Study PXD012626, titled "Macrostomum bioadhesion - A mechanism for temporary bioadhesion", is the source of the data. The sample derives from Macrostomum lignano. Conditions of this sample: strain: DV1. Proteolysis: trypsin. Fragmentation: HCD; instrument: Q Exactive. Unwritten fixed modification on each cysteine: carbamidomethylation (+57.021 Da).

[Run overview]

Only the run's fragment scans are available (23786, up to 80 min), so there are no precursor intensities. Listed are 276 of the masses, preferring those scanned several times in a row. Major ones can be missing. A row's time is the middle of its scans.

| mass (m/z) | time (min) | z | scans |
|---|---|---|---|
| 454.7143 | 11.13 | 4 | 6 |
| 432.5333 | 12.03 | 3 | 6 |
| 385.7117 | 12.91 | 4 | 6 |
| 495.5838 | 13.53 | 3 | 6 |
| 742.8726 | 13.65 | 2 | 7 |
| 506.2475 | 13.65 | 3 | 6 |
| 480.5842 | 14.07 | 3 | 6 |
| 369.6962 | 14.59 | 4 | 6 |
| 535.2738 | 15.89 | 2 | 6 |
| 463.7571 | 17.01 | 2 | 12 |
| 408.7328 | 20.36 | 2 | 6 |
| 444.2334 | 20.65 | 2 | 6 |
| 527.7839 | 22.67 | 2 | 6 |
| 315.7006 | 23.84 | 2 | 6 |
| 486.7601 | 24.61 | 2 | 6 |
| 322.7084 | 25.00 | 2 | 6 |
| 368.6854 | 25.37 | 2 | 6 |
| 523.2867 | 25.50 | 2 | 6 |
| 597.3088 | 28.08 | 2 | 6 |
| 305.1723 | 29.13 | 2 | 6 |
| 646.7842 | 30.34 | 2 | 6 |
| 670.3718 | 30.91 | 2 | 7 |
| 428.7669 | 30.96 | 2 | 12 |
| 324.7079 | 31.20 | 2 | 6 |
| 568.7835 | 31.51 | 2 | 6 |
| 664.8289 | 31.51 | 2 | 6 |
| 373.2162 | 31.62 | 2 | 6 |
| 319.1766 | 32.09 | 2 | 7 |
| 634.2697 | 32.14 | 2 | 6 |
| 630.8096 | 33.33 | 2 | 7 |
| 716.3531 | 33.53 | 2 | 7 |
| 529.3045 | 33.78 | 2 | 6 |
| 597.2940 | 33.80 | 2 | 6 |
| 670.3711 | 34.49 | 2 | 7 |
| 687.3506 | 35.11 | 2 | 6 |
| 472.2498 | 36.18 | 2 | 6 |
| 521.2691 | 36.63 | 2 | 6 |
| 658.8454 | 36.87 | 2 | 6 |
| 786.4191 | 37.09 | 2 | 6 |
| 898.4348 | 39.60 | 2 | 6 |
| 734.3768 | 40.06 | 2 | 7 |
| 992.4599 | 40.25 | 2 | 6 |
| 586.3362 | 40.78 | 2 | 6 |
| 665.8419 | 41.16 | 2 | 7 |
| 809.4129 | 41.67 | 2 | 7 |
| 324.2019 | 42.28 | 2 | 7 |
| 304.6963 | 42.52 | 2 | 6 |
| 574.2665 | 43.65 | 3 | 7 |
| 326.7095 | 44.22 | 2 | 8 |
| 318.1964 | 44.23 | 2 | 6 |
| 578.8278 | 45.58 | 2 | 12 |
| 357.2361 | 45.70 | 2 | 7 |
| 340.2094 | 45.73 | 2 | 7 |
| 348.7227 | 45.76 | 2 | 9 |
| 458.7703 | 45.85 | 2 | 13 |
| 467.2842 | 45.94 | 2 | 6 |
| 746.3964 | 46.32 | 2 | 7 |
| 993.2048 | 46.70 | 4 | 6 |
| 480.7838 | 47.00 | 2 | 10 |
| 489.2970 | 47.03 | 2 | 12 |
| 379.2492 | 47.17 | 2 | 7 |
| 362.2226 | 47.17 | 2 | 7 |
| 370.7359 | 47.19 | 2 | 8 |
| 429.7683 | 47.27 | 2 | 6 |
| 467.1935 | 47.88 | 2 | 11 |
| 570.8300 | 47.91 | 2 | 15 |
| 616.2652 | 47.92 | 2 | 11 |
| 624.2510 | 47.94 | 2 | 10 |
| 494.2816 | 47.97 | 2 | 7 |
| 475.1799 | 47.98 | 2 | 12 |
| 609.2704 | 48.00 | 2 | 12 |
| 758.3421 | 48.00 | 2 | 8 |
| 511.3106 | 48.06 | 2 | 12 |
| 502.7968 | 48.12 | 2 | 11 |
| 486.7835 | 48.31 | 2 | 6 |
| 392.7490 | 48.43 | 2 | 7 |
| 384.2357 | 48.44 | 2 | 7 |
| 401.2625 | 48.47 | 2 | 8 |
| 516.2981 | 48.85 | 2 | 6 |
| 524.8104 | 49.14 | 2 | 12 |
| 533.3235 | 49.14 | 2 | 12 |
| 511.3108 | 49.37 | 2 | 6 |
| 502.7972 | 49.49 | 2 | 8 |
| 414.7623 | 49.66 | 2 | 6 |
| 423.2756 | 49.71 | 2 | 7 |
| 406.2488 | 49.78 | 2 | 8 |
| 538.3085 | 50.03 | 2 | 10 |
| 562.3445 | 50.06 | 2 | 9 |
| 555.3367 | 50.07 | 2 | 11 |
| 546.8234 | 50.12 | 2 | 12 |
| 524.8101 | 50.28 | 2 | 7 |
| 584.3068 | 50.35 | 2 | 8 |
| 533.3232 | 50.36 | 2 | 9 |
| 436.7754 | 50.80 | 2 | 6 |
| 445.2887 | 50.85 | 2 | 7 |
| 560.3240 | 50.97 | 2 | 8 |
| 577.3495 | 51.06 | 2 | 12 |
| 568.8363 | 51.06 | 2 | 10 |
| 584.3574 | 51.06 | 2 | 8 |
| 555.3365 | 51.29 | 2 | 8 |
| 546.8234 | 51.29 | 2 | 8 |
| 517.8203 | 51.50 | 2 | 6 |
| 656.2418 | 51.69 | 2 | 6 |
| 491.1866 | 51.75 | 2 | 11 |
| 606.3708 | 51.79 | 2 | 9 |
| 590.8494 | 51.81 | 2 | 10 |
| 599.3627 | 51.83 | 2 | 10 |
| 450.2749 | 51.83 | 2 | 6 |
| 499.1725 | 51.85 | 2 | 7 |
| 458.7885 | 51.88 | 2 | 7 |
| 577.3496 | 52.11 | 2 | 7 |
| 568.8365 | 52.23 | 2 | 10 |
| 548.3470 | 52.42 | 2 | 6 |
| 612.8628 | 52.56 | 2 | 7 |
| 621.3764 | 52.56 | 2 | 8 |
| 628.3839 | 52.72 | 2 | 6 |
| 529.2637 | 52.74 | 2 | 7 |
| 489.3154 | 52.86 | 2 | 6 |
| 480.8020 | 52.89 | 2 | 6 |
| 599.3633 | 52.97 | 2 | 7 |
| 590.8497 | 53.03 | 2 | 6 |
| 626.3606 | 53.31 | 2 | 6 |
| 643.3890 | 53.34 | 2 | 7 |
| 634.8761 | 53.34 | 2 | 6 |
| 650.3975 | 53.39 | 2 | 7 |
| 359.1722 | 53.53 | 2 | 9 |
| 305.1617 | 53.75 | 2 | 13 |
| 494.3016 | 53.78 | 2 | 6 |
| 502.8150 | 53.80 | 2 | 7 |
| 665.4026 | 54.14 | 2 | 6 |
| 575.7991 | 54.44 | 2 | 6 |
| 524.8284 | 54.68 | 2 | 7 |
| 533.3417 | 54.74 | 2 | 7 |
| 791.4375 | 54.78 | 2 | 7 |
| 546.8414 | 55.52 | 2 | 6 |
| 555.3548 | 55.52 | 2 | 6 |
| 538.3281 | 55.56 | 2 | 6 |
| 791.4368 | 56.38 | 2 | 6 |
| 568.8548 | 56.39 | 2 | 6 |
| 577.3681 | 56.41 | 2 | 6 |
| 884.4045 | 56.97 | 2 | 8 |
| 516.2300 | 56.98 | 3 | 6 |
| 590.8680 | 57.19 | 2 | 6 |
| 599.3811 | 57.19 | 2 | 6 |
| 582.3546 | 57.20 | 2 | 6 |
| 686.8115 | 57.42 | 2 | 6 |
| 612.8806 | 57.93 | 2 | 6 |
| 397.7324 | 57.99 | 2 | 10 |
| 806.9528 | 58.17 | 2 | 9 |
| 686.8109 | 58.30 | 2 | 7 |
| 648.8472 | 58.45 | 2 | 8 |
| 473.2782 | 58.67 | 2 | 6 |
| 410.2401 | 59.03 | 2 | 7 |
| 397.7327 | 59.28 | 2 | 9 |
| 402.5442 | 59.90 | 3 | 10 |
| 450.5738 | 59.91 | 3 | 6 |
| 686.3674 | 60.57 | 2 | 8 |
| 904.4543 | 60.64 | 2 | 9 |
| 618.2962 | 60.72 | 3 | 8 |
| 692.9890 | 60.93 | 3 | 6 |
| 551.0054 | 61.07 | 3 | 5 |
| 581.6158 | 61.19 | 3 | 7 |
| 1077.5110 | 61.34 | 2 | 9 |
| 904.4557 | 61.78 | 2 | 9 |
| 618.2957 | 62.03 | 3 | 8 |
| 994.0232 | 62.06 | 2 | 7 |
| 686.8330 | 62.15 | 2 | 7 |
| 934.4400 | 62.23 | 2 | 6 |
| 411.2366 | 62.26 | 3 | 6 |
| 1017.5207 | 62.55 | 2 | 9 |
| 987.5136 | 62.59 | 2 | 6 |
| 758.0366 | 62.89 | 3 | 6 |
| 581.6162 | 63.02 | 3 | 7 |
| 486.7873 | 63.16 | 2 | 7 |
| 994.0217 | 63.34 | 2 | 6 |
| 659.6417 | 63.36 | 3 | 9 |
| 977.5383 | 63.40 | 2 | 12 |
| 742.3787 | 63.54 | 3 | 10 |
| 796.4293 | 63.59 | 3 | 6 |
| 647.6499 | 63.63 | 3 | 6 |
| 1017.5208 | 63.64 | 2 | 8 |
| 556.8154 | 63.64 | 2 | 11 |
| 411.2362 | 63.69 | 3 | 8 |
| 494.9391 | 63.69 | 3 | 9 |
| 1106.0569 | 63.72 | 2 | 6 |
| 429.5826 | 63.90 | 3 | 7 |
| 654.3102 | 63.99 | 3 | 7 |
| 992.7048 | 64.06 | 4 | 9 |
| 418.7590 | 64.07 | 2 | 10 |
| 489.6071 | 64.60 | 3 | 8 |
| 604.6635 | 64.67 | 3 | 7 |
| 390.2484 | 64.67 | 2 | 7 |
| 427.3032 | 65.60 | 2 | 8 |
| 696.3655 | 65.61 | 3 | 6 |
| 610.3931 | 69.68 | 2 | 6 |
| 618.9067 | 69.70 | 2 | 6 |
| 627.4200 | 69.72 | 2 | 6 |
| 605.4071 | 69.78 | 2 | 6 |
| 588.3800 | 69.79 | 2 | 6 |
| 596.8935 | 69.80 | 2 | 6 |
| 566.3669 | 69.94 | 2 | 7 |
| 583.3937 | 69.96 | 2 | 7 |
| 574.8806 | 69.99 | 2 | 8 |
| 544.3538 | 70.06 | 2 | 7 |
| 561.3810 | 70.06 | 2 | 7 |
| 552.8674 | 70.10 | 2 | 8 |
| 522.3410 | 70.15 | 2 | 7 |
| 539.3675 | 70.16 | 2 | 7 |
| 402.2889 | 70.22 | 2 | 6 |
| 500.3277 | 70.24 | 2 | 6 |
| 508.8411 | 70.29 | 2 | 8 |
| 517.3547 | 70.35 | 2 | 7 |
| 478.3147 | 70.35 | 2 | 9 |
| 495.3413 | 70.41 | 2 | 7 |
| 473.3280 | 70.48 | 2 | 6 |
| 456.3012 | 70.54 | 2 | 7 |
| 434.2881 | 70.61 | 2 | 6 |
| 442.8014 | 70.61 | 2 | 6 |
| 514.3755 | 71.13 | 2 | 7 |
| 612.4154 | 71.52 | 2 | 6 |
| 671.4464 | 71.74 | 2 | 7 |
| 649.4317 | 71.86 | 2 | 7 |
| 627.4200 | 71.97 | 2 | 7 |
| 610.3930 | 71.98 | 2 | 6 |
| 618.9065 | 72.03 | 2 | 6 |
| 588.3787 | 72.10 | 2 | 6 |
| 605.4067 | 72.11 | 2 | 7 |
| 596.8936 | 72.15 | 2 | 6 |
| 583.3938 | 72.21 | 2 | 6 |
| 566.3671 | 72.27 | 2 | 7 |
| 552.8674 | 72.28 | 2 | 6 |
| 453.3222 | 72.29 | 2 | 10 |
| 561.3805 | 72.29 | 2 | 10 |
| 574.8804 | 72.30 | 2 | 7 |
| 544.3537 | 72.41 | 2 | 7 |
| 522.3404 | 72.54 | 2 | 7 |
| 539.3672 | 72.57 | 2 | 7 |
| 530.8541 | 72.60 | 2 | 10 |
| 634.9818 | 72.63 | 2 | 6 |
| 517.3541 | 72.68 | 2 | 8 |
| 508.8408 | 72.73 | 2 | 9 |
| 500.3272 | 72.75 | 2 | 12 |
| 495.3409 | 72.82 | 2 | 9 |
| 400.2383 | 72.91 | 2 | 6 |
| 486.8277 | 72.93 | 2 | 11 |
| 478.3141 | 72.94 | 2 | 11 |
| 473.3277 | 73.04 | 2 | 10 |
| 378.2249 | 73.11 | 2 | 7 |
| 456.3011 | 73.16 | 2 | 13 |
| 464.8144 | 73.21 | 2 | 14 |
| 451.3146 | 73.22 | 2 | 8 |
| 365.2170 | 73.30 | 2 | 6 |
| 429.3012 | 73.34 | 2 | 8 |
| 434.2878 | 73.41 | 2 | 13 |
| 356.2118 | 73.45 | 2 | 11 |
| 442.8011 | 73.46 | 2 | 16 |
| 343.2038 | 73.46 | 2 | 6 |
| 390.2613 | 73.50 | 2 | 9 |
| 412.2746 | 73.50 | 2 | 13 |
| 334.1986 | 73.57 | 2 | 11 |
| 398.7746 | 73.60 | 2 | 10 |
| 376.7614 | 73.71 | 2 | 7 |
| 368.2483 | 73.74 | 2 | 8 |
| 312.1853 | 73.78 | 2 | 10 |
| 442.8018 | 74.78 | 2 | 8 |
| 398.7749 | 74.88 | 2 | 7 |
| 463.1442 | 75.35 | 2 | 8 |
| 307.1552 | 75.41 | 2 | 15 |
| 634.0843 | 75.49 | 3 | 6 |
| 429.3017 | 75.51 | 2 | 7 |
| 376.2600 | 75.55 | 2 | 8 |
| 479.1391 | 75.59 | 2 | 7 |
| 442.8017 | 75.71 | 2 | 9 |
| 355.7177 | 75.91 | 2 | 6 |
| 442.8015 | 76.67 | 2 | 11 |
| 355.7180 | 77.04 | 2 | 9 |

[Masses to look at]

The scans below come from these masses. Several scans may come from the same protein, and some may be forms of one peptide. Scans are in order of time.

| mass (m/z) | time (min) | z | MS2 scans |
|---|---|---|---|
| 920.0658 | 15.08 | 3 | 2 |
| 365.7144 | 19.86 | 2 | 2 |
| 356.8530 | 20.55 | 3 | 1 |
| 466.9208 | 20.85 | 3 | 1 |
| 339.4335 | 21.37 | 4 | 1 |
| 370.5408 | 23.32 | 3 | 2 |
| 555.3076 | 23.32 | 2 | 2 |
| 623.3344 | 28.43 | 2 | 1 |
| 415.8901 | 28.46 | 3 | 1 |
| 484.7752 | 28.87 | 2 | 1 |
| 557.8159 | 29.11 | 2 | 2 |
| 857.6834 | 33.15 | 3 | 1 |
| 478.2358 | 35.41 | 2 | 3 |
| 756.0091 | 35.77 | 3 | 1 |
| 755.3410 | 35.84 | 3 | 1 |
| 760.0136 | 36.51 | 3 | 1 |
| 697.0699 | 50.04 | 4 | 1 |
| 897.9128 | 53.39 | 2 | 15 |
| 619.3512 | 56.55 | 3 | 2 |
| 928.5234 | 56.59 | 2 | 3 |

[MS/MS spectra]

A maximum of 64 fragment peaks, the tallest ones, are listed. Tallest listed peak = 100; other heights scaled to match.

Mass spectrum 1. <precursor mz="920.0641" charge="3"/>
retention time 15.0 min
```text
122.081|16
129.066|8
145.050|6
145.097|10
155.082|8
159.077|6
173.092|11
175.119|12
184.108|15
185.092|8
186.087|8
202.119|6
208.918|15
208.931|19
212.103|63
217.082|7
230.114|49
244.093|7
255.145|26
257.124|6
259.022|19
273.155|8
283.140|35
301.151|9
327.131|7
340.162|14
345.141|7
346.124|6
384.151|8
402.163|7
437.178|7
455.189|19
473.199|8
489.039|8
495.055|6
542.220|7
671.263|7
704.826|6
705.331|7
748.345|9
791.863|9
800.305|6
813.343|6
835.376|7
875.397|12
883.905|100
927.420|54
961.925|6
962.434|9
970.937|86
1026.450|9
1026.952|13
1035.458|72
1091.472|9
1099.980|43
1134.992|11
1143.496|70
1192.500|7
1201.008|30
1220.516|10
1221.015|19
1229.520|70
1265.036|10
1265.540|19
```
Peak labels: 175.119: y1 +R; 704.826: y13^2; 748.345: y14^2 +S; 791.863: y15^2 +S; 835.376: y16^2 +S; 883.905: y17^2 +P; 927.420: y18^2 +S; 970.937: y19^2 +S; 1035.458: y20^2 +E; 1099.980: y21^2 +E; 1143.496: y22^2 +S; 1201.008: y23^2 +D; 1229.520: y24^2 +G; 1265.036: y25^2 +A; 129.066: b2 +AG; 230.114: b3 +T; 301.151: b4 +A; 473.199: b6 +GD; 875.397: y17-NH3^2; 961.925: y19-H2O^2; 1026.450: y20-H2O^2; 1026.952: y20-NH3^2; 1091.472: y21-NH3^2; 1134.992: y22-NH3^2; 1192.500: y23-NH3^2; 1220.516: y24-H2O^2; 1221.015: y24-NH3^2; 212.103: b3-H2O; 283.140: b4-H2O; 340.162: b5-H2O; 455.189: b6-H2O; 542.220: b7-H2O; 671.263: b8-H2O; 800.305: b9-H2O; 202.119: a3; 273.155: a4; 145.097: int. TA-CO; 155.082: int. TA-H2O; 159.077: int. GT; 173.092: int. TA; 185.092: int. SP; 217.082: int. SE; 244.093: int. AGD; 345.141: int. TAGD; 346.124: int. SEE; 705.331: y13^2+i; 962.434: y19-H2O^2+i; 1265.540: y25^2+i
Proposed peptides:
1) AGTAGDSEESSPSSSSSSNTAQNSSNRR | 99%

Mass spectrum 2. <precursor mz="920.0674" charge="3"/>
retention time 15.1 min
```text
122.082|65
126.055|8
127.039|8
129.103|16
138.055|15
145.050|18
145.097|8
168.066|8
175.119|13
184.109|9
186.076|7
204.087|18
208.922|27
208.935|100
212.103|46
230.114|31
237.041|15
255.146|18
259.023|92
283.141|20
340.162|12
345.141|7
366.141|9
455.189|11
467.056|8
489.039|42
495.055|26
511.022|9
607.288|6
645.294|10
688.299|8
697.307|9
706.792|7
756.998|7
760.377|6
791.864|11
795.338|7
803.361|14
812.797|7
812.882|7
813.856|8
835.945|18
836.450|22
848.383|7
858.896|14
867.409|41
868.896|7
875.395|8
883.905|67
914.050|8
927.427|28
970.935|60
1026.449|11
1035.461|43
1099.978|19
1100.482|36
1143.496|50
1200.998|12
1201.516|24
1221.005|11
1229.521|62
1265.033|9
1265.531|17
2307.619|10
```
Same precursor as scan 1 and at about the same time. The peaks in common include scan 1's y18^2, y19^2, y20^2, y21^2, y22^2, y23^2, y24^2 and y25^2.
Peak labels: 175.119: y1 +R; 791.864: y15^2; 883.905: y17^2 +PS; 927.427: y18^2 +S; 970.935: y19^2 +S; 1035.461: y20^2 +E; 1099.978: y21^2 +E; 1143.496: y22^2 +S; 1200.998: y23^2 +D; 1229.521: y24^2 +G; 1265.033: y25^2 +A; 230.114: b3 +AGT; 875.395: y17-NH3^2; 1026.449: y20-H2O^2; 1221.005: y24-NH3^2; 212.103: b3-H2O; 283.141: b4-H2O; 340.162: b5-H2O; 455.189: b6-H2O; 345.141: int. TAGD; 1100.482: y21^2+i; 1265.531: y25^2+i
Proposed peptides:
1) AGTAGDSEESSPSSSSSSNTAQNSSNRR | 90%

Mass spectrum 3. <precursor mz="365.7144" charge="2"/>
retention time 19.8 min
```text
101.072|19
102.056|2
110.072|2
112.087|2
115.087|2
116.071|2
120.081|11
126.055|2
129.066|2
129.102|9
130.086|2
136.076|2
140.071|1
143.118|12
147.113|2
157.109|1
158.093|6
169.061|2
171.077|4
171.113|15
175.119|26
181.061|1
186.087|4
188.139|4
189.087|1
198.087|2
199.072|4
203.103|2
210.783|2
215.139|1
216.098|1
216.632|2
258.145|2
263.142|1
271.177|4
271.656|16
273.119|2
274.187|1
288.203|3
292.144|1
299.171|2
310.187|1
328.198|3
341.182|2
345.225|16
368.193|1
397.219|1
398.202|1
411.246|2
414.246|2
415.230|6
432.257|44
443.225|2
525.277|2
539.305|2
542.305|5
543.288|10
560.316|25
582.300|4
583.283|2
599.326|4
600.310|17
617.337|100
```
Peak labels: 175.119: y1 +R; 288.203: y2 +L; 345.225: y3 +G; 432.257: y4 +S; 216.632: y4^2; 560.316: y5 +Q; 617.337: y6 +G; 171.113: b2 +LG; 299.171: b3 +Q; 443.225: b5 +SG; 157.109: y1-H2O; 158.093: y1-NH3; 328.198: y3-NH3; 414.246: y4-H2O; 415.230: y4-NH3; 542.305: y5-H2O; 543.288: y5-NH3; 271.656: y5-H2O^2; 599.326: y6-H2O; 600.310: y6-NH3; 368.193: b4-H2O; 143.118: a2; 271.177: a3; 186.087: int. GQ; 198.087: int. QS-H2O; 216.098: int. QS; 258.145: int. SGL; 273.119: int. GQS; 101.072: Q immonium; 112.087: R-NH3 immonium
Proposed peptides:
1) LGQSGLR | 99%

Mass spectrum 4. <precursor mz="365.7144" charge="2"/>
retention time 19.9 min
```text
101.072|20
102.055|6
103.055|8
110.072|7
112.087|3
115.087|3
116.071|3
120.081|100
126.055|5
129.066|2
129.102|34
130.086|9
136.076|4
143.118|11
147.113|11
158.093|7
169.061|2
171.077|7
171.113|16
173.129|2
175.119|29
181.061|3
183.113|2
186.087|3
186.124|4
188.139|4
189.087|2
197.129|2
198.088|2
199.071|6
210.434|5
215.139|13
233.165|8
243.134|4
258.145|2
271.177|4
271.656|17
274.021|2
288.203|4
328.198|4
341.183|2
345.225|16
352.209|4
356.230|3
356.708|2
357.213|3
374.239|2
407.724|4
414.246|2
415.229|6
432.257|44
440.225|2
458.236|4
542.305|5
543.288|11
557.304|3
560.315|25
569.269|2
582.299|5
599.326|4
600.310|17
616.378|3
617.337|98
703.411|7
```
The same precursor as scan 3 and at about the same time. The peaks in common include scan 3's b2, y1, y2, y3, y4, y5 and y6.
Peak labels: 175.119: y1 +R; 288.203: y2 +L; 345.225: y3 +G; 432.257: y4 +S; 560.315: y5 +Q; 617.337: y6 +G; 171.113: b2 +LG; 158.093: y1-NH3; 328.198: y3-NH3; 414.246: y4-H2O; 415.229: y4-NH3; 542.305: y5-H2O; 543.288: y5-NH3; 271.656: y5-H2O^2; 599.326: y6-H2O; 600.310: y6-NH3; 143.118: a2; 271.177: a3; 356.708: precursor-H2O^2; 186.087: int. GQ; 258.145: int. SGL; 101.072: Q immonium; 112.087: R-NH3 immonium
Proposed peptides:
1) LGQSGLR | 99%

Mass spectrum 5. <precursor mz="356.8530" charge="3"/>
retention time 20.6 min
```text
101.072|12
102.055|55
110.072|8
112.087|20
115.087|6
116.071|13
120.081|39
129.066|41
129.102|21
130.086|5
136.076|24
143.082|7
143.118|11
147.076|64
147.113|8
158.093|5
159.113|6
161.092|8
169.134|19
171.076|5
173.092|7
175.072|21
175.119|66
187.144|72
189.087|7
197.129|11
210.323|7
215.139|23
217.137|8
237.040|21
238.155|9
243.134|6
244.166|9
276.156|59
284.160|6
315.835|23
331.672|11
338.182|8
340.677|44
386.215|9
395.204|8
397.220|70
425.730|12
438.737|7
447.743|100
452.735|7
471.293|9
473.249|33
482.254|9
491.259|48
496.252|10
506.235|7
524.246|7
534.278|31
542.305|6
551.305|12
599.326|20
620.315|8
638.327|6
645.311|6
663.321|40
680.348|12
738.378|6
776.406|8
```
Peak labels: 175.119: y1 +R; 551.305: y4 +GYR; 276.156: y4^2; 680.348: y5 +E; 340.677: y5^2; 397.220: y6^2 +L; 447.743: y7^2 +T; 491.259: y8^2 +S; 175.072: b2 +SS; 158.093: y1-NH3; 534.278: y4-NH3; 663.321: y5-NH3; 331.672: y5-H2O^2; 776.406: y6-NH3; 438.737: y7-H2O^2; 482.254: y8-H2O^2; 147.076: a2; 161.092: int. ST-CO; 171.076: int. ST-H2O; 187.144: int. TL-CO; 189.087: int. ST; 197.129: int. TL-H2O; 215.139: int. TL; 243.134: int. LE; 506.235: int. EGYR; 102.055: E immonium; 112.087: R-NH3 immonium; 136.076: Y immonium
Proposed peptides:
1) SSTLEGYRR | 99%

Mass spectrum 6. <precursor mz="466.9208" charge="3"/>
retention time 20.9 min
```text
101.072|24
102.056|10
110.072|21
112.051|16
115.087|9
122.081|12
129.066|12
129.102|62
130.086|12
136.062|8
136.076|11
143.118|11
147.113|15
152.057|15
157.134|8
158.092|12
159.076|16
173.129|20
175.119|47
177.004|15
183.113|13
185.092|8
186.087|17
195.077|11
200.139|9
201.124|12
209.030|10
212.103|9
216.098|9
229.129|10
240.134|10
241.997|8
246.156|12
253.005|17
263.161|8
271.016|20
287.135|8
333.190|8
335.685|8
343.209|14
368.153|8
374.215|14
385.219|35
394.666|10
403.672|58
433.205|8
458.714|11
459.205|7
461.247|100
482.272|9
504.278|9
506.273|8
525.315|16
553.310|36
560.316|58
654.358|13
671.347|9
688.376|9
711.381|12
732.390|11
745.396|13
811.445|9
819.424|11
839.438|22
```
Peak labels: 175.119: y1 +R; 246.156: y2 +A; 374.215: y3 +Q; 461.247: y4 +S; 560.316: y5 +V; 688.376: y6 +Q; 745.396: y7 +G; 385.219: b3 +IRD; 482.272: b4 +P; 553.310: b5 +A; 654.358: b6 +T; 711.381: b7 +G; 839.438: b8 +Q; 158.092: y1-NH3; 229.129: y2-NH3; 671.347: y6-NH3; 335.685: y6-H2O^2; 525.315: a5; 811.445: a8; 287.135: int. TGQ; 101.072: Q immonium
Proposed peptides:
1) IRDPATGQVSQAR | 99%

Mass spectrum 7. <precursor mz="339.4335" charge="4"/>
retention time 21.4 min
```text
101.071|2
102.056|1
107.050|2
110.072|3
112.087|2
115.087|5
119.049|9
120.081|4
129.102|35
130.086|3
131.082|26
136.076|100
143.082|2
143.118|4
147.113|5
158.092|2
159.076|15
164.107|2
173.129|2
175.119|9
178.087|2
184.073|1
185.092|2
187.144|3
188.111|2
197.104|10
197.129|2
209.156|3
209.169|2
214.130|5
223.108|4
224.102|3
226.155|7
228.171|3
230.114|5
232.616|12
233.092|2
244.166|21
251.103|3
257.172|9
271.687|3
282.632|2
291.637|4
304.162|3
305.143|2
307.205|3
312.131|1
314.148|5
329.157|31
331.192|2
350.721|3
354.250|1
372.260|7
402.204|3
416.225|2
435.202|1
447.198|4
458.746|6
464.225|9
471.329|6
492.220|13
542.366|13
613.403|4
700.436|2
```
Peak labels: 147.113: y1 +K; 244.166: y2 +P; 372.260: y3 +K; 471.329: y4 +V; 542.366: y5 +A; 271.687: y5^2; 613.403: y6 +A; 307.205: y6^2; 700.436: y7 +S; 350.721: y7^2; 214.130: b2 +GR; 329.157: b3 +D; 492.220: b4 +Y; 129.102: y1-H2O; 130.086: y1-NH3; 226.155: y2-H2O; 354.250: y3-H2O; 197.104: b2-NH3; 312.131: b3-NH3; 464.225: a4; 115.087: int. AA-CO; 131.082: int. SA-CO; 143.082: int. AA; 159.076: int. SA; 223.108: int. YS-CO; 228.171: int. VK; 230.114: int. SAA; 233.092: int. YS-H2O; 251.103: int. YS; 435.202: int. RDY; 112.087: R-NH3 immonium; 136.076: Y immonium
Proposed peptides:
1) GRDYYSAAVKPK | 99%

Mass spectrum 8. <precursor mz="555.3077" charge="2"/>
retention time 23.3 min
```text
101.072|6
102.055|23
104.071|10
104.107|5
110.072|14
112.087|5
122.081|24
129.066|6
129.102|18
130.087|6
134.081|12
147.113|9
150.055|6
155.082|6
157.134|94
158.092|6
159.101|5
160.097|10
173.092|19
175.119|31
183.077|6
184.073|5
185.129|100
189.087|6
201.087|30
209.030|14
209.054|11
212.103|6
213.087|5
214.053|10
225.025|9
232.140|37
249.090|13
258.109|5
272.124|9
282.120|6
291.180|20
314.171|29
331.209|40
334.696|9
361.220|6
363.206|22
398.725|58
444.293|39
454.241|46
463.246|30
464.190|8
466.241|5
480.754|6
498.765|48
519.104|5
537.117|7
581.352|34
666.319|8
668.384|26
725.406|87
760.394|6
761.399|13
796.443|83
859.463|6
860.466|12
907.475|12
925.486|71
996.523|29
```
Peak labels: 175.119: y1 +R; 232.140: y2 +G; 331.209: y3 +V; 444.293: y4 +L; 581.352: y5 +H; 291.180: y5^2; 668.384: y6 +S; 334.696: y6^2; 725.406: y7 +G; 363.206: y7^2; 796.443: y8 +A; 398.725: y8^2; 925.486: y9 +E; 463.246: y9^2; 996.523: y10 +A; 498.765: y10^2; 185.129: b2 +LA; 314.171: b3 +E; 666.319: b7; 158.092: y1-NH3; 907.475: y9-H2O; 454.241: y9-H2O^2; 761.399: b8-H2O; 860.466: b9-H2O; 157.134: a2; 101.072: int. AG-CO; 129.066: int. AG; 173.092: int. AE-CO; 183.077: int. AE-H2O; 201.087: int. AE; 258.109: int. EAG; 272.124: int. AEA; 282.120: int. GSH; 102.055: E immonium; 110.072: H immonium; 112.087: R-NH3 immonium
Proposed peptides:
1) LAEAGSHLVGR | 99%

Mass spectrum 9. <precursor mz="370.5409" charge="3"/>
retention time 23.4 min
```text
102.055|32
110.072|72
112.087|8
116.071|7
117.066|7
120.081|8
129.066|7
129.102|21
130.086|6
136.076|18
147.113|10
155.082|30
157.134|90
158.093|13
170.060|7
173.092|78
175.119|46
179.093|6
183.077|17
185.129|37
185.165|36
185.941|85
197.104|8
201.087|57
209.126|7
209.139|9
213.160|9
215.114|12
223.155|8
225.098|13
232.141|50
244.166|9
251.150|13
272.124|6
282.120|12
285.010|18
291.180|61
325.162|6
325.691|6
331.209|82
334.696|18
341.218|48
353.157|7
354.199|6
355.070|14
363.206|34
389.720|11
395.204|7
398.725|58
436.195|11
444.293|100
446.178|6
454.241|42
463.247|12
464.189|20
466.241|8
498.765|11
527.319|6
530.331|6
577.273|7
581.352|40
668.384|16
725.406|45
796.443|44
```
Same neutral mass as scan 8, at another charge and at about the same time. Shared peaks include that scan's y6, y6^2, y7, y7^2, y8, y8^2, y9^2 and y10^2.
Peak labels: 175.119: y1 +R; 232.141: y2 +G; 331.209: y3 +V; 444.293: y4 +L; 581.352: y5 +H; 291.180: y5^2; 668.384: y6 +S; 334.696: y6^2; 725.406: y7 +G; 363.206: y7^2; 796.443: y8 +A; 398.725: y8^2; 463.247: y9^2 +E; 498.765: y10^2 +A; 185.129: b2 +LA; 158.093: y1-NH3; 215.114: y2-NH3; 325.691: y6-H2O^2; 354.199: y7-H2O^2; 389.720: y8-H2O^2; 454.241: y9-H2O^2; 157.134: a2; 129.066: int. AG; 173.092: int. AE-CO; 183.077: int. AE-H2O; 185.165: int. LV-CO; 197.104: int. SH-CO; 201.087: int. AE; 213.160: int. LV; 223.155: int. HL-CO; 225.098: int. SH; 251.150: int. HL; 272.124: int. AEA; 282.120: int. GSH; 353.157: int. AGSH; 395.204: int. GSHL; 102.055: E immonium; 110.072: H immonium; 112.087: R-NH3 immonium
Proposed peptides:
1) LAEAGSHLVGR | 99%

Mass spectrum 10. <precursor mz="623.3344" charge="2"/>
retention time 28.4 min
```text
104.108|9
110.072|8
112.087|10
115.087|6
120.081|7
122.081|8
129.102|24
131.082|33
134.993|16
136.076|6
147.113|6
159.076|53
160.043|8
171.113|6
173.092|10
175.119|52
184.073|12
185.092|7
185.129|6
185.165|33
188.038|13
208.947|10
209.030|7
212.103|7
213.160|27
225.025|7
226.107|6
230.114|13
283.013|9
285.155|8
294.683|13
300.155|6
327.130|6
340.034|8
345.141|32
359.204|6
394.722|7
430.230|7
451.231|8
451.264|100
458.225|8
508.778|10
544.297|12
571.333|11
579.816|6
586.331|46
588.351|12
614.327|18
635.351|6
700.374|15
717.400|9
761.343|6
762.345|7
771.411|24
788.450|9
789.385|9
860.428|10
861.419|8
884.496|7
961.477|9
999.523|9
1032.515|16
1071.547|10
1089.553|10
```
Peak labels: 175.119: y1 +R; 717.400: y6; 359.204: y6^2; 394.722: y7^2 +A; 451.264: y8^2 +L; 508.778: y9^2 +D; 544.297: y10^2 +A; 579.816: y11^2 +A; 159.076: b2 +SA; 230.114: b3 +A; 345.141: b4 +D; 458.225: b5 +L; 1071.547: b11; 571.333: y5-NH3; 700.374: y6-NH3; 771.411: y7-NH3; 884.496: y8-NH3; 999.523: y9-NH3; 212.103: b3-H2O; 327.130: b4-H2O; 131.082: a2; 430.230: a5; 614.327: precursor-H2O^2; 171.113: int. GL; 185.129: int. LA; 300.155: int. ADL; 112.087: R-NH3 immonium
Proposed peptides:
1) SAADLAESGLRR | 99%

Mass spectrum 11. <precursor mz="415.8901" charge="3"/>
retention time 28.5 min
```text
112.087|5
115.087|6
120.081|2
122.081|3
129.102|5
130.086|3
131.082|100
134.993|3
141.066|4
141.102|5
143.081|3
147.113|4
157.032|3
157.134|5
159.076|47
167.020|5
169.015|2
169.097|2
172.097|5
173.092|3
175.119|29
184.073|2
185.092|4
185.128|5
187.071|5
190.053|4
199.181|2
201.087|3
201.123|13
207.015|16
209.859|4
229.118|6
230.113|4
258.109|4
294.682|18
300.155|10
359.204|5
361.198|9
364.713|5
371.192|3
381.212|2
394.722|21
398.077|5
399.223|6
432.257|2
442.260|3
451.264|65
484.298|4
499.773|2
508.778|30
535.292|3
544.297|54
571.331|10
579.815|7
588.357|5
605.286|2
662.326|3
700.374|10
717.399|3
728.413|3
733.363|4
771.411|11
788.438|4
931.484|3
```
Same neutral mass as scan 10, in a different charge state and at about the same time. The peaks in common include that scan's y1, y6, y6^2, y7^2, y8^2, y9^2, y10^2 and y11^2.
Peak labels: 175.119: y1 +R; 588.357: y5; 294.682: y5^2; 717.399: y6 +E; 359.204: y6^2; 788.438: y7 +A; 394.722: y7^2; 451.264: y8^2 +L; 508.778: y9^2 +D; 544.297: y10^2 +A; 579.815: y11^2 +A; 159.076: b2 +SA; 230.113: b3 +A; 484.298: y4-NH3; 571.331: y5-NH3; 700.374: y6-NH3; 771.411: y7-NH3; 442.260: y8-H2O^2; 499.773: y9-H2O^2; 535.292: y10-H2O^2; 141.066: b2-H2O; 131.082: a2; 115.087: int. AA-CO; 143.081: int. AA; 157.134: int. LA-CO; 173.092: int. AE-CO; 185.128: int. LA; 187.071: int. AD; 201.087: int. AE; 201.123: int. DL-CO; 229.118: int. DL; 258.109: int. AAD; 300.155: int. ADL; 371.192: int. AADL; 112.087: R-NH3 immonium
Proposed peptides:
1) SAADLAESGLRR | 99%

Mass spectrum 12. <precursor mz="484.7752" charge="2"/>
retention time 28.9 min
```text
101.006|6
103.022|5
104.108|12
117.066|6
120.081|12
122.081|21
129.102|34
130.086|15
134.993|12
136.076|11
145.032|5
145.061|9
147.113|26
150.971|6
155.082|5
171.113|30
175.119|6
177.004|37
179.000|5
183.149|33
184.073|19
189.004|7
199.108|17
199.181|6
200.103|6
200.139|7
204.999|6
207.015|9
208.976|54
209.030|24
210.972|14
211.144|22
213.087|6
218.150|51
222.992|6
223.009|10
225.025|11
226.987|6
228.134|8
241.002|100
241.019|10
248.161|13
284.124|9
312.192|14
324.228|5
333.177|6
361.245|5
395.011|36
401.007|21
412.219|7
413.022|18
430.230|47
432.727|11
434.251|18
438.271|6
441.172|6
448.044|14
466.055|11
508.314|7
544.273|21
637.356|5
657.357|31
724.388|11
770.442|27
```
Peak labels: 147.113: y1 +K; 218.150: y2 +A; 333.177: y3 +D; 430.230: y4 +P; 544.273: y5 +N; 657.357: y6 +L; 770.442: y7 +L; 434.251: y8^2 +P; 199.108: b2 +TP; 312.192: b3 +L; 129.102: y1-H2O; 130.086: y1-NH3; 200.139: y2-H2O; 412.219: y4-H2O; 171.113: a2; 284.124: int. PDA; 324.228: int. PLL; 438.271: int. PLLN
Proposed peptides:
1) TPLLNPDAK | 99%
Probable co-eluting peptide: SGTSEFLTK (2+), giving 145.061: b2; 248.161: y2; 361.245: y3; 508.314: y4; 637.356: y5; 724.388: y6

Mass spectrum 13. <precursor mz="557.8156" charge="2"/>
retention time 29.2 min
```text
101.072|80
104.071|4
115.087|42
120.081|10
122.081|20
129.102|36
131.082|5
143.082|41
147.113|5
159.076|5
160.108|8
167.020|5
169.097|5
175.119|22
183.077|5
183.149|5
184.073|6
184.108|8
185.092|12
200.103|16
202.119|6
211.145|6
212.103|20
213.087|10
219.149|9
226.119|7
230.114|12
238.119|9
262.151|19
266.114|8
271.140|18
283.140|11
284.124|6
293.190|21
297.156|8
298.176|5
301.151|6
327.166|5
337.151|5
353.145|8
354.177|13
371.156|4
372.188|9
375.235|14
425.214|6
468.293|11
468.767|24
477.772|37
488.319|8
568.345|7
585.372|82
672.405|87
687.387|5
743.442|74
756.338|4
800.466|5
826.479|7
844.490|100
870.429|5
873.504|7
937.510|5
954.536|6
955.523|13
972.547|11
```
Peak labels: 175.119: y1 +R; 262.151: y2 +S; 375.235: y3 +L; 488.319: y4 +L; 585.372: y5 +P; 293.190: y5^2; 672.405: y6 +S; 743.442: y7 +A; 844.490: y8 +T; 972.547: y9 +Q; 143.082: b2 +AA; 271.140: b3 +Q; 372.188: b4 +T; 568.345: y5-NH3; 826.479: y8-H2O; 954.536: y9-H2O; 955.523: y9-NH3; 477.772: y9-H2O^2; 354.177: b4-H2O; 425.214: b5-H2O; 115.087: a2; 131.082: int. AS-CO; 159.076: int. AS; 183.149: int. PL-CO; 185.092: int. SP; 200.103: int. AQ; 202.119: int. QT-CO; 211.145: int. PL; 212.103: int. QT-H2O; 230.114: int. QT; 283.140: int. AQT-H2O; 298.176: int. SPL; 301.151: int. AQT; 101.072: Q immonium
Proposed peptides:
1) AAQTASPLLSR | 99%

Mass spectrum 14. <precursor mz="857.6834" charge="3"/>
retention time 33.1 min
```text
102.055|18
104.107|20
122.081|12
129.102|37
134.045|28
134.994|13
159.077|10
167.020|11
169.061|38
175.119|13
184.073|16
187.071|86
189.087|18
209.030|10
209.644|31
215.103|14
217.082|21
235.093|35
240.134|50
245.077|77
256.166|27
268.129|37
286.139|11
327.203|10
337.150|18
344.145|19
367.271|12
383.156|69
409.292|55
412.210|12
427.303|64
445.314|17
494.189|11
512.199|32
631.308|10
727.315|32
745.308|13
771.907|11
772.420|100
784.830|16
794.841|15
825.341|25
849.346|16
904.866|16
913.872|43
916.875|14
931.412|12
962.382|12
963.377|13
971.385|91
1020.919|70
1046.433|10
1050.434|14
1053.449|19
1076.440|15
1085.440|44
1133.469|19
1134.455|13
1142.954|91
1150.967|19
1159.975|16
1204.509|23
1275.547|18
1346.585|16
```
Peak labels: 134.045: y1 +D; 235.093: y2 +T; 825.341: y7; 1053.449: y9 +LD; 727.315: y12^2 +RED; 784.830: y13^2 +D; 849.346: y14^2 +E; 913.872: y15^2 +E; 971.385: y16^2 +D; 1020.919: y17^2 +V; 1085.440: y18^2 +E; 1142.954: y19^2 +D; 187.071: b2 +EG; 286.139: b3 +V; 217.082: y2-H2O; 904.866: y15-H2O^2; 962.382: y16-H2O^2; 1076.440: y18-H2O^2; 169.061: b2-H2O; 268.129: b3-H2O; 383.156: b4-H2O; 512.199: b5-H2O; 1050.434: b18-H2O^2; 102.055: a1; 159.077: a2; 189.087: int. ST; 215.103: int. VD; 245.077: int. DE; 344.145: int. VDE
Proposed peptides:
1) EGVDEVDEEDREDLDRTDMSTD picked at isotope +1 | 99%

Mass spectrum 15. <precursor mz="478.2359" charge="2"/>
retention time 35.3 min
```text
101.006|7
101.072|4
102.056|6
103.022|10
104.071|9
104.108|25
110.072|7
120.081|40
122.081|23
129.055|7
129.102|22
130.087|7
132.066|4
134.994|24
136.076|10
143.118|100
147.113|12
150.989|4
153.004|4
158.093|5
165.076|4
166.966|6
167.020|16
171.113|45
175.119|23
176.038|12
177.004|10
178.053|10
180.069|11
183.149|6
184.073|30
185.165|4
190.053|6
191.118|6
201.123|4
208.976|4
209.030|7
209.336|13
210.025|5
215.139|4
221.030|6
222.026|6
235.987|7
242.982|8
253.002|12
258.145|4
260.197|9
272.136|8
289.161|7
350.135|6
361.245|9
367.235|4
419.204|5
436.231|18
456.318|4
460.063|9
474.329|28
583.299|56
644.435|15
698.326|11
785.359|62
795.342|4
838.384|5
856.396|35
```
Peak labels: 175.119: y1 +R; 289.161: y2 +N; 436.231: y3 +F; 583.299: y4 +F; 698.326: y5 +D; 785.359: y6 +S; 856.396: y7 +A; 171.113: b2 +VA; 258.145: b3 +S; 158.093: y1-NH3; 272.136: y2-NH3; 419.204: y3-NH3; 838.384: y7-H2O; 143.118: a2; 350.135: int. SDF; 120.081: F immonium
Proposed peptides:
1) VASDFFNR | 99%

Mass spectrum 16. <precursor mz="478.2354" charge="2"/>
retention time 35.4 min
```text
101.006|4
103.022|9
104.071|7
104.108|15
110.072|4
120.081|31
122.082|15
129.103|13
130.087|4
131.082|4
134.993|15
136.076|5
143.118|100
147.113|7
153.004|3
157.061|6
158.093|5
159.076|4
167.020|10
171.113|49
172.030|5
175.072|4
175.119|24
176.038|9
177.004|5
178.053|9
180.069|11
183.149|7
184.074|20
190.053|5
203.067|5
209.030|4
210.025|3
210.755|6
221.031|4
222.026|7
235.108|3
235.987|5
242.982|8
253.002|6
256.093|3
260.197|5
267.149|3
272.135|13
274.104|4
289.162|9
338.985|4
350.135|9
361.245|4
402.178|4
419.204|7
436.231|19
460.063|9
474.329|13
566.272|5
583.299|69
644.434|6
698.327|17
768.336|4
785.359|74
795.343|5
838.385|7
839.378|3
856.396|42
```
The same precursor as scan 15 and at about the same time. Shared peaks include that scan's b2, y1, y2, y3, y4, y5, y6 and y7.
Peak labels: 175.119: y1 +R; 289.162: y2 +N; 436.231: y3 +F; 583.299: y4 +F; 698.327: y5 +D; 785.359: y6 +S; 856.396: y7 +A; 171.113: b2 +VA; 158.093: y1-NH3; 272.135: y2-NH3; 419.204: y3-NH3; 566.272: y4-NH3; 768.336: y6-NH3; 838.385: y7-H2O; 143.118: a2; 131.082: int. AS-CO; 159.076: int. AS; 175.072: int. SD-CO; 203.067: int. SD; 256.093: int. ASD-H2O; 274.104: int. ASD; 350.135: int. SDF; 120.081: F immonium
Proposed peptides:
1) VASDFFNR | 99%

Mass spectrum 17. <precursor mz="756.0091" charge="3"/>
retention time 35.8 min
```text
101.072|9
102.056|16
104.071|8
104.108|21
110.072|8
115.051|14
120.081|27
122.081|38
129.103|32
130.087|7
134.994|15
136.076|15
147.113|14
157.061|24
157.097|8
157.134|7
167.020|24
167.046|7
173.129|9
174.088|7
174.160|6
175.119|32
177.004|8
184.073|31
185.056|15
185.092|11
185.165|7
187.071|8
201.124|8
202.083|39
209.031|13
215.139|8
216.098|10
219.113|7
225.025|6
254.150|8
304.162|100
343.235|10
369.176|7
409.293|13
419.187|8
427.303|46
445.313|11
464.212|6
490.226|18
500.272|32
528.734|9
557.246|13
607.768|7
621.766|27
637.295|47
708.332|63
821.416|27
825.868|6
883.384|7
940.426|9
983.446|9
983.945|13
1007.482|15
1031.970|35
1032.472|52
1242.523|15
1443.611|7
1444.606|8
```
Peak labels: 175.119: y1 +R; 304.162: y2 +E; 419.187: y3 +D; 490.226: y4 +A; 637.295: y5 +F; 708.332: y6 +A; 821.416: y7 +I; 1007.482: y9 +GE; 825.868: y14^2; 883.384: y15^2 +D; 983.446: y17^2 +SL; 1031.970: y18^2 +P; 202.083: b2 +SN; 1443.611: b13; 184.073: b2-H2O; 185.056: b2-NH3; 174.088: a2; 157.097: int. PS-CO; 173.129: int. SL-CO; 185.092: int. PS; 187.071: int. EG; 201.124: int. SL; 219.113: int. AF; 102.056: E immonium; 120.081: F immonium; 983.945: y17^2+i; 1032.472: y18^2+i; 1444.606: b13+i
Proposed peptides:
1) SNPSLDRDENEGEIAFADER picked at isotope +2 | 99%

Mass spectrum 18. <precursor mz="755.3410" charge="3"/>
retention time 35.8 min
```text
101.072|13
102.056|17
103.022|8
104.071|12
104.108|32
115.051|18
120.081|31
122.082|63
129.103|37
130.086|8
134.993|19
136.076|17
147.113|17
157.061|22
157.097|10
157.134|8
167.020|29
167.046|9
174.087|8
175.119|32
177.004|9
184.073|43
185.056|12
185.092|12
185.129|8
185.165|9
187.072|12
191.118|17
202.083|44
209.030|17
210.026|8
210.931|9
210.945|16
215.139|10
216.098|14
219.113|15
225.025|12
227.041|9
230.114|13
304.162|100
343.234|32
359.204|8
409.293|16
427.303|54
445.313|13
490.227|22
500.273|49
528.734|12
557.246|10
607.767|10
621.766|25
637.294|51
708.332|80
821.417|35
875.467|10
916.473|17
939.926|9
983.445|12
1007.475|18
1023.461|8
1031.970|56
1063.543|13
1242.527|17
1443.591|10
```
Peak labels: 175.119: y1 +R; 304.162: y2 +E; 490.227: y4 +AD; 637.294: y5 +F; 708.332: y6 +A; 821.417: y7 +I; 1007.475: y9 +GE; 939.926: y16^2; 983.445: y17^2 +S; 1031.970: y18^2 +P; 202.083: b2 +SN; 1443.591: b13; 1023.461: y18-NH3^2; 184.073: b2-H2O; 185.056: b2-NH3; 174.087: a2; 157.097: int. PS-CO; 157.134: int. IA-CO; 185.092: int. PS; 185.129: int. IA; 187.072: int. EG; 191.118: int. AF-CO; 219.113: int. AF; 102.056: E immonium; 120.081: F immonium
Proposed peptides:
1) SNPSLDRDENEGEIAFADER | 99%

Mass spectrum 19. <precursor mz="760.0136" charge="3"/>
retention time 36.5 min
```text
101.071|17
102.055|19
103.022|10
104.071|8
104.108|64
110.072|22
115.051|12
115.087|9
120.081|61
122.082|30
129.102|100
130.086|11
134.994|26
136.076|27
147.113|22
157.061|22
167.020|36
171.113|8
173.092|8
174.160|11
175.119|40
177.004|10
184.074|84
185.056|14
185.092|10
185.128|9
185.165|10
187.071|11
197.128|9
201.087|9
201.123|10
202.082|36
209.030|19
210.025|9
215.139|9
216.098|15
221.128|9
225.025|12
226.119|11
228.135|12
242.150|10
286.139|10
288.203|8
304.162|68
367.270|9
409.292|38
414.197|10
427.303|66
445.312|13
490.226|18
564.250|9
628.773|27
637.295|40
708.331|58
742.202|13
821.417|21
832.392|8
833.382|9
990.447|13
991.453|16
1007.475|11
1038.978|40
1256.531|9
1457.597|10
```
Peak labels: 175.119: y1 +R; 304.162: y2 +E; 490.226: y4 +AD; 637.295: y5 +F; 708.331: y6 +A; 821.417: y7 +I; 1007.475: y9 +GE; 990.447: y17^2; 1038.978: y18^2 +P; 202.082: b2 +SN; 184.074: b2-H2O; 185.056: b2-NH3; 102.055: E immonium; 120.081: F immonium
Proposed peptides:
1) SNPSLDREENEGEIAFADER | 90%

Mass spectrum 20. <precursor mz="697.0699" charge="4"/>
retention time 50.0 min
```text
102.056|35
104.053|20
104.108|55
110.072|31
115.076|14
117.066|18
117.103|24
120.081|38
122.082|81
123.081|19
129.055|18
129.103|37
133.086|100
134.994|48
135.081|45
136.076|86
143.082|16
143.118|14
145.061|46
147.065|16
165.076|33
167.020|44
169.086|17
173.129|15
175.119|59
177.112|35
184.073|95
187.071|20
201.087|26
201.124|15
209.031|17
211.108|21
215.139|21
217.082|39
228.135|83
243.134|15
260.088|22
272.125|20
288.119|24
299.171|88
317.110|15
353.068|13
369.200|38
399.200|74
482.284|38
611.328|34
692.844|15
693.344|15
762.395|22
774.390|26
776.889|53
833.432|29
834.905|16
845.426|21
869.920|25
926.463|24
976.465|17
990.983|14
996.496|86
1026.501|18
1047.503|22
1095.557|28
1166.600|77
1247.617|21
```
Peak labels: 175.119: y1 +R; 369.200: y3 +GH; 482.284: y4 +L; 611.328: y5 +E; 774.390: y6 +Y; 845.426: y7 +A; 976.465: y8 +M; 1047.503: y9 +A; 1247.617: y11 +SL; 692.844: y12^2 +H; 776.889: y14^2 +PA; 869.920: y16^2 +AD; 926.463: y17^2 +L; 990.983: y18^2 +E; 1026.501: y19^2 +A; 145.061: b2 +SG; 260.088: b3 +D; 317.110: b4 +G; 117.066: a2; 272.125: int. EAA; 288.119: int. SEA; 102.056: E immonium; 104.053: M immonium; 110.072: H immonium; 136.076: Y immonium; 693.344: y12^2+i
Proposed peptides:
1) SGDGESEAAELADPAHSLAMAYELGHR picked at isotope +1 | 99%

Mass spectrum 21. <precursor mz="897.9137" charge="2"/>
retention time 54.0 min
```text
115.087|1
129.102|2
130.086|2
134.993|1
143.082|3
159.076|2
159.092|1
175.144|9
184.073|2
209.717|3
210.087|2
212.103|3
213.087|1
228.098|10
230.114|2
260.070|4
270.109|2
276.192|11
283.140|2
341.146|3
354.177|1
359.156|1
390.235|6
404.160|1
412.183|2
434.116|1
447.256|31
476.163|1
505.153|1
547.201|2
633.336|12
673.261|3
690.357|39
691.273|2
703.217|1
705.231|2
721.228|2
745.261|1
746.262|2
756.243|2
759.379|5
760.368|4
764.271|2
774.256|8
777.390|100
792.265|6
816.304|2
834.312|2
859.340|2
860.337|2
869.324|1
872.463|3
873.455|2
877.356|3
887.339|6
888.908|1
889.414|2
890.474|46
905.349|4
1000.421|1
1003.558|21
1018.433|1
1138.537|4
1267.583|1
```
Peak labels: none made
Proposed peptides: unknown

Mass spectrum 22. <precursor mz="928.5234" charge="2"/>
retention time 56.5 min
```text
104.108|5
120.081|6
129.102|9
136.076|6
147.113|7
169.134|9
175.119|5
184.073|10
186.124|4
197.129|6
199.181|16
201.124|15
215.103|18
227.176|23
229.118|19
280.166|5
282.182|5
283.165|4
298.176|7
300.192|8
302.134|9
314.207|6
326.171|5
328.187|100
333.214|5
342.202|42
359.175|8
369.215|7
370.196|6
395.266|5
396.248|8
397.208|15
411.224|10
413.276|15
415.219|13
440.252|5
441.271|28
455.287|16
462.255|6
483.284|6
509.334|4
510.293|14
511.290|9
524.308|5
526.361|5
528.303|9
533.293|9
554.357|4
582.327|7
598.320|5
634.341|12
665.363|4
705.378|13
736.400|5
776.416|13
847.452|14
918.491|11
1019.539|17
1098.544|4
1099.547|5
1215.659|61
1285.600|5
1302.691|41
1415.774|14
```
Peak labels: 147.113: y1 +K; 333.214: y3 +SV; 462.255: y4 +E; 533.293: y5 +A; 634.341: y6 +T; 705.378: y7 +A; 776.416: y8 +A; 847.452: y9 +A; 918.491: y10 +A; 1019.539: y11 +T; 1215.659: y13 +PV; 1302.691: y14 +S; 1415.774: y15 +L; 215.103: b2 +VD; 328.187: b3 +L; 441.271: b4 +L; 554.357: b5 +L; 129.102: y1-H2O; 300.192: a3; 413.276: a4; 526.361: a5; 169.134: int. PV-CO; 197.129: int. PV; 199.181: int. LL-CO; 201.124: int. LS; 227.176: int. LL; 229.118: int. DL; 280.166: int. LSP-H2O; 298.176: int. LSP; 302.134: int. TAE; 314.207: int. LLS; 342.202: int. DLL; 369.215: int. PVTA; 440.252: int. PVTAA; 455.287: int. DLLL; 511.290: int. PVTAAA
Proposed peptides:
1) VDLLLSPVTAAAATAESVK | 99%

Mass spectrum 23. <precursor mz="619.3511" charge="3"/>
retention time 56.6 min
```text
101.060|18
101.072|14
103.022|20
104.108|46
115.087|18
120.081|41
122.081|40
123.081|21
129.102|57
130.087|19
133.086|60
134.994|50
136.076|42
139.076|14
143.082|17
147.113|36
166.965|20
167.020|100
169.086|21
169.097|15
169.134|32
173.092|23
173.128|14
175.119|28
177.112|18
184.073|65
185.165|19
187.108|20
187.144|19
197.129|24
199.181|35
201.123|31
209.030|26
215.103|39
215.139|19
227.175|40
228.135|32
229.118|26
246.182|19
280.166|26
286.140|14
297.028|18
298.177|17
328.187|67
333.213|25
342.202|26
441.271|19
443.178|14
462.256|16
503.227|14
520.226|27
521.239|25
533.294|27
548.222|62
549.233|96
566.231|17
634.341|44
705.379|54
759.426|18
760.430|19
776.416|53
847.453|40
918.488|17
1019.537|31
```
Same neutral mass as scan 22, at another charge and at about the same time. Recurring here: that scan's y4, y5, y6, y7, y8, y9, y10 and y11.
Peak labels: 147.113: y1 +K; 246.182: y2 +V; 333.213: y3 +S; 462.256: y4 +E; 533.294: y5 +A; 634.341: y6 +T; 705.379: y7 +A; 776.416: y8 +A; 847.453: y9 +A; 918.488: y10 +A; 1019.537: y11 +T; 215.103: b2 +VD; 328.187: b3 +L; 441.271: b4 +L; 129.102: y1-H2O; 130.087: y1-NH3; 187.108: a2; 280.166: int. LSP-H2O; 298.177: int. LSP; 342.202: int. DLL
Proposed peptides:
1) VDLLLSPVTAAAATAESVK | 99%

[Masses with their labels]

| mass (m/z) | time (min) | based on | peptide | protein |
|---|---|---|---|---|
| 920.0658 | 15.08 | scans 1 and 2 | AGTAGDSEESSPSSSSSSNTAQNSSNRR | Perilipin (A0A1I8G1B2) |
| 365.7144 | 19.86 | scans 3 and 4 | LGQSGLR | Perilipin (A0A1I8G1B2) |
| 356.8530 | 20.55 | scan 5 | SSTLEGYRR | Perilipin (A0A1I8G1B2) |
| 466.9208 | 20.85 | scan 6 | IRDPATGQVSQAR | Calcium-transporting ATPase (A0A267E4K2) |
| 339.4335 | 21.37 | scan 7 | GRDYYSAAVKPK | Perilipin (A0A1I8G1B2) |
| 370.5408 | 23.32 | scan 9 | LAEAGSHLVGR | Perilipin (A0A1I8G1B2) |
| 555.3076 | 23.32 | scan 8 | LAEAGSHLVGR | Perilipin (A0A1I8G1B2) |
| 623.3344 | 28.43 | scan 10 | SAADLAESGLRR | Perilipin (A0A1I8G1B2) |
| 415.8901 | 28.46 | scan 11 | SAADLAESGLRR | Perilipin (A0A1I8G1B2) |
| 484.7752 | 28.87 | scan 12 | TPLLNPDAK | Calcium-transporting ATPase (A0A267E4K2) |
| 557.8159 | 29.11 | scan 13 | AAQTASPLLSR | Perilipin (A0A1I8G1B2) |
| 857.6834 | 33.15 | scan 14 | EGVDEVDEEDREDLDRTDMSTD picked at isotope +1 | Perilipin (A0A1I8G1B2) |
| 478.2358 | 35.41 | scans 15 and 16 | VASDFFNR | Perilipin (A0A1I8G1B2) |
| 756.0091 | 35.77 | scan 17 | SNPSLDRDENEGEIAFADER picked at isotope +2 | Calcium-transporting ATPase (A0A267E4K2) |
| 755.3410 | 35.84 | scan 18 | SNPSLDRDENEGEIAFADER | Calcium-transporting ATPase (A0A267E4K2) |
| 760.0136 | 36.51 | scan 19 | SNPSLDREENEGEIAFADER | a variant or close relative of Calcium-transporting ATPase (A0A267E4K2) |
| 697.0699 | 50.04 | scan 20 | SGDGESEAAELADPAHSLAMAYELGHR picked at isotope +1 | Perilipin (A0A1I8G1B2) |
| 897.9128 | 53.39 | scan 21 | not assigned | - |
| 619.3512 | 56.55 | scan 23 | VDLLLSPVTAAAATAESVK | Perilipin (A0A1I8G1B2) |
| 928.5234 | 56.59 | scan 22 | VDLLLSPVTAAAATAESVK | Perilipin (A0A1I8G1B2) |

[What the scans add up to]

- Scans 1, 2, 3, 4, 5, 7, 8, 9, 10, 11, 13, 14, 15, 16, 20, 22 and 23: 11 peptides of Perilipin (A0A1I8G1B2). These scans cover residues 115-122, 152-174, 212-251, 257-263, 321-347, 356-366, 385-412 and 417-438 of its 438 residues.
- Scans 6, 12, 17, 18 and 19: 4 peptides of Calcium-transporting ATPase (BOX15_Mlig009734g1, A0A267E4K2) or of its close relatives.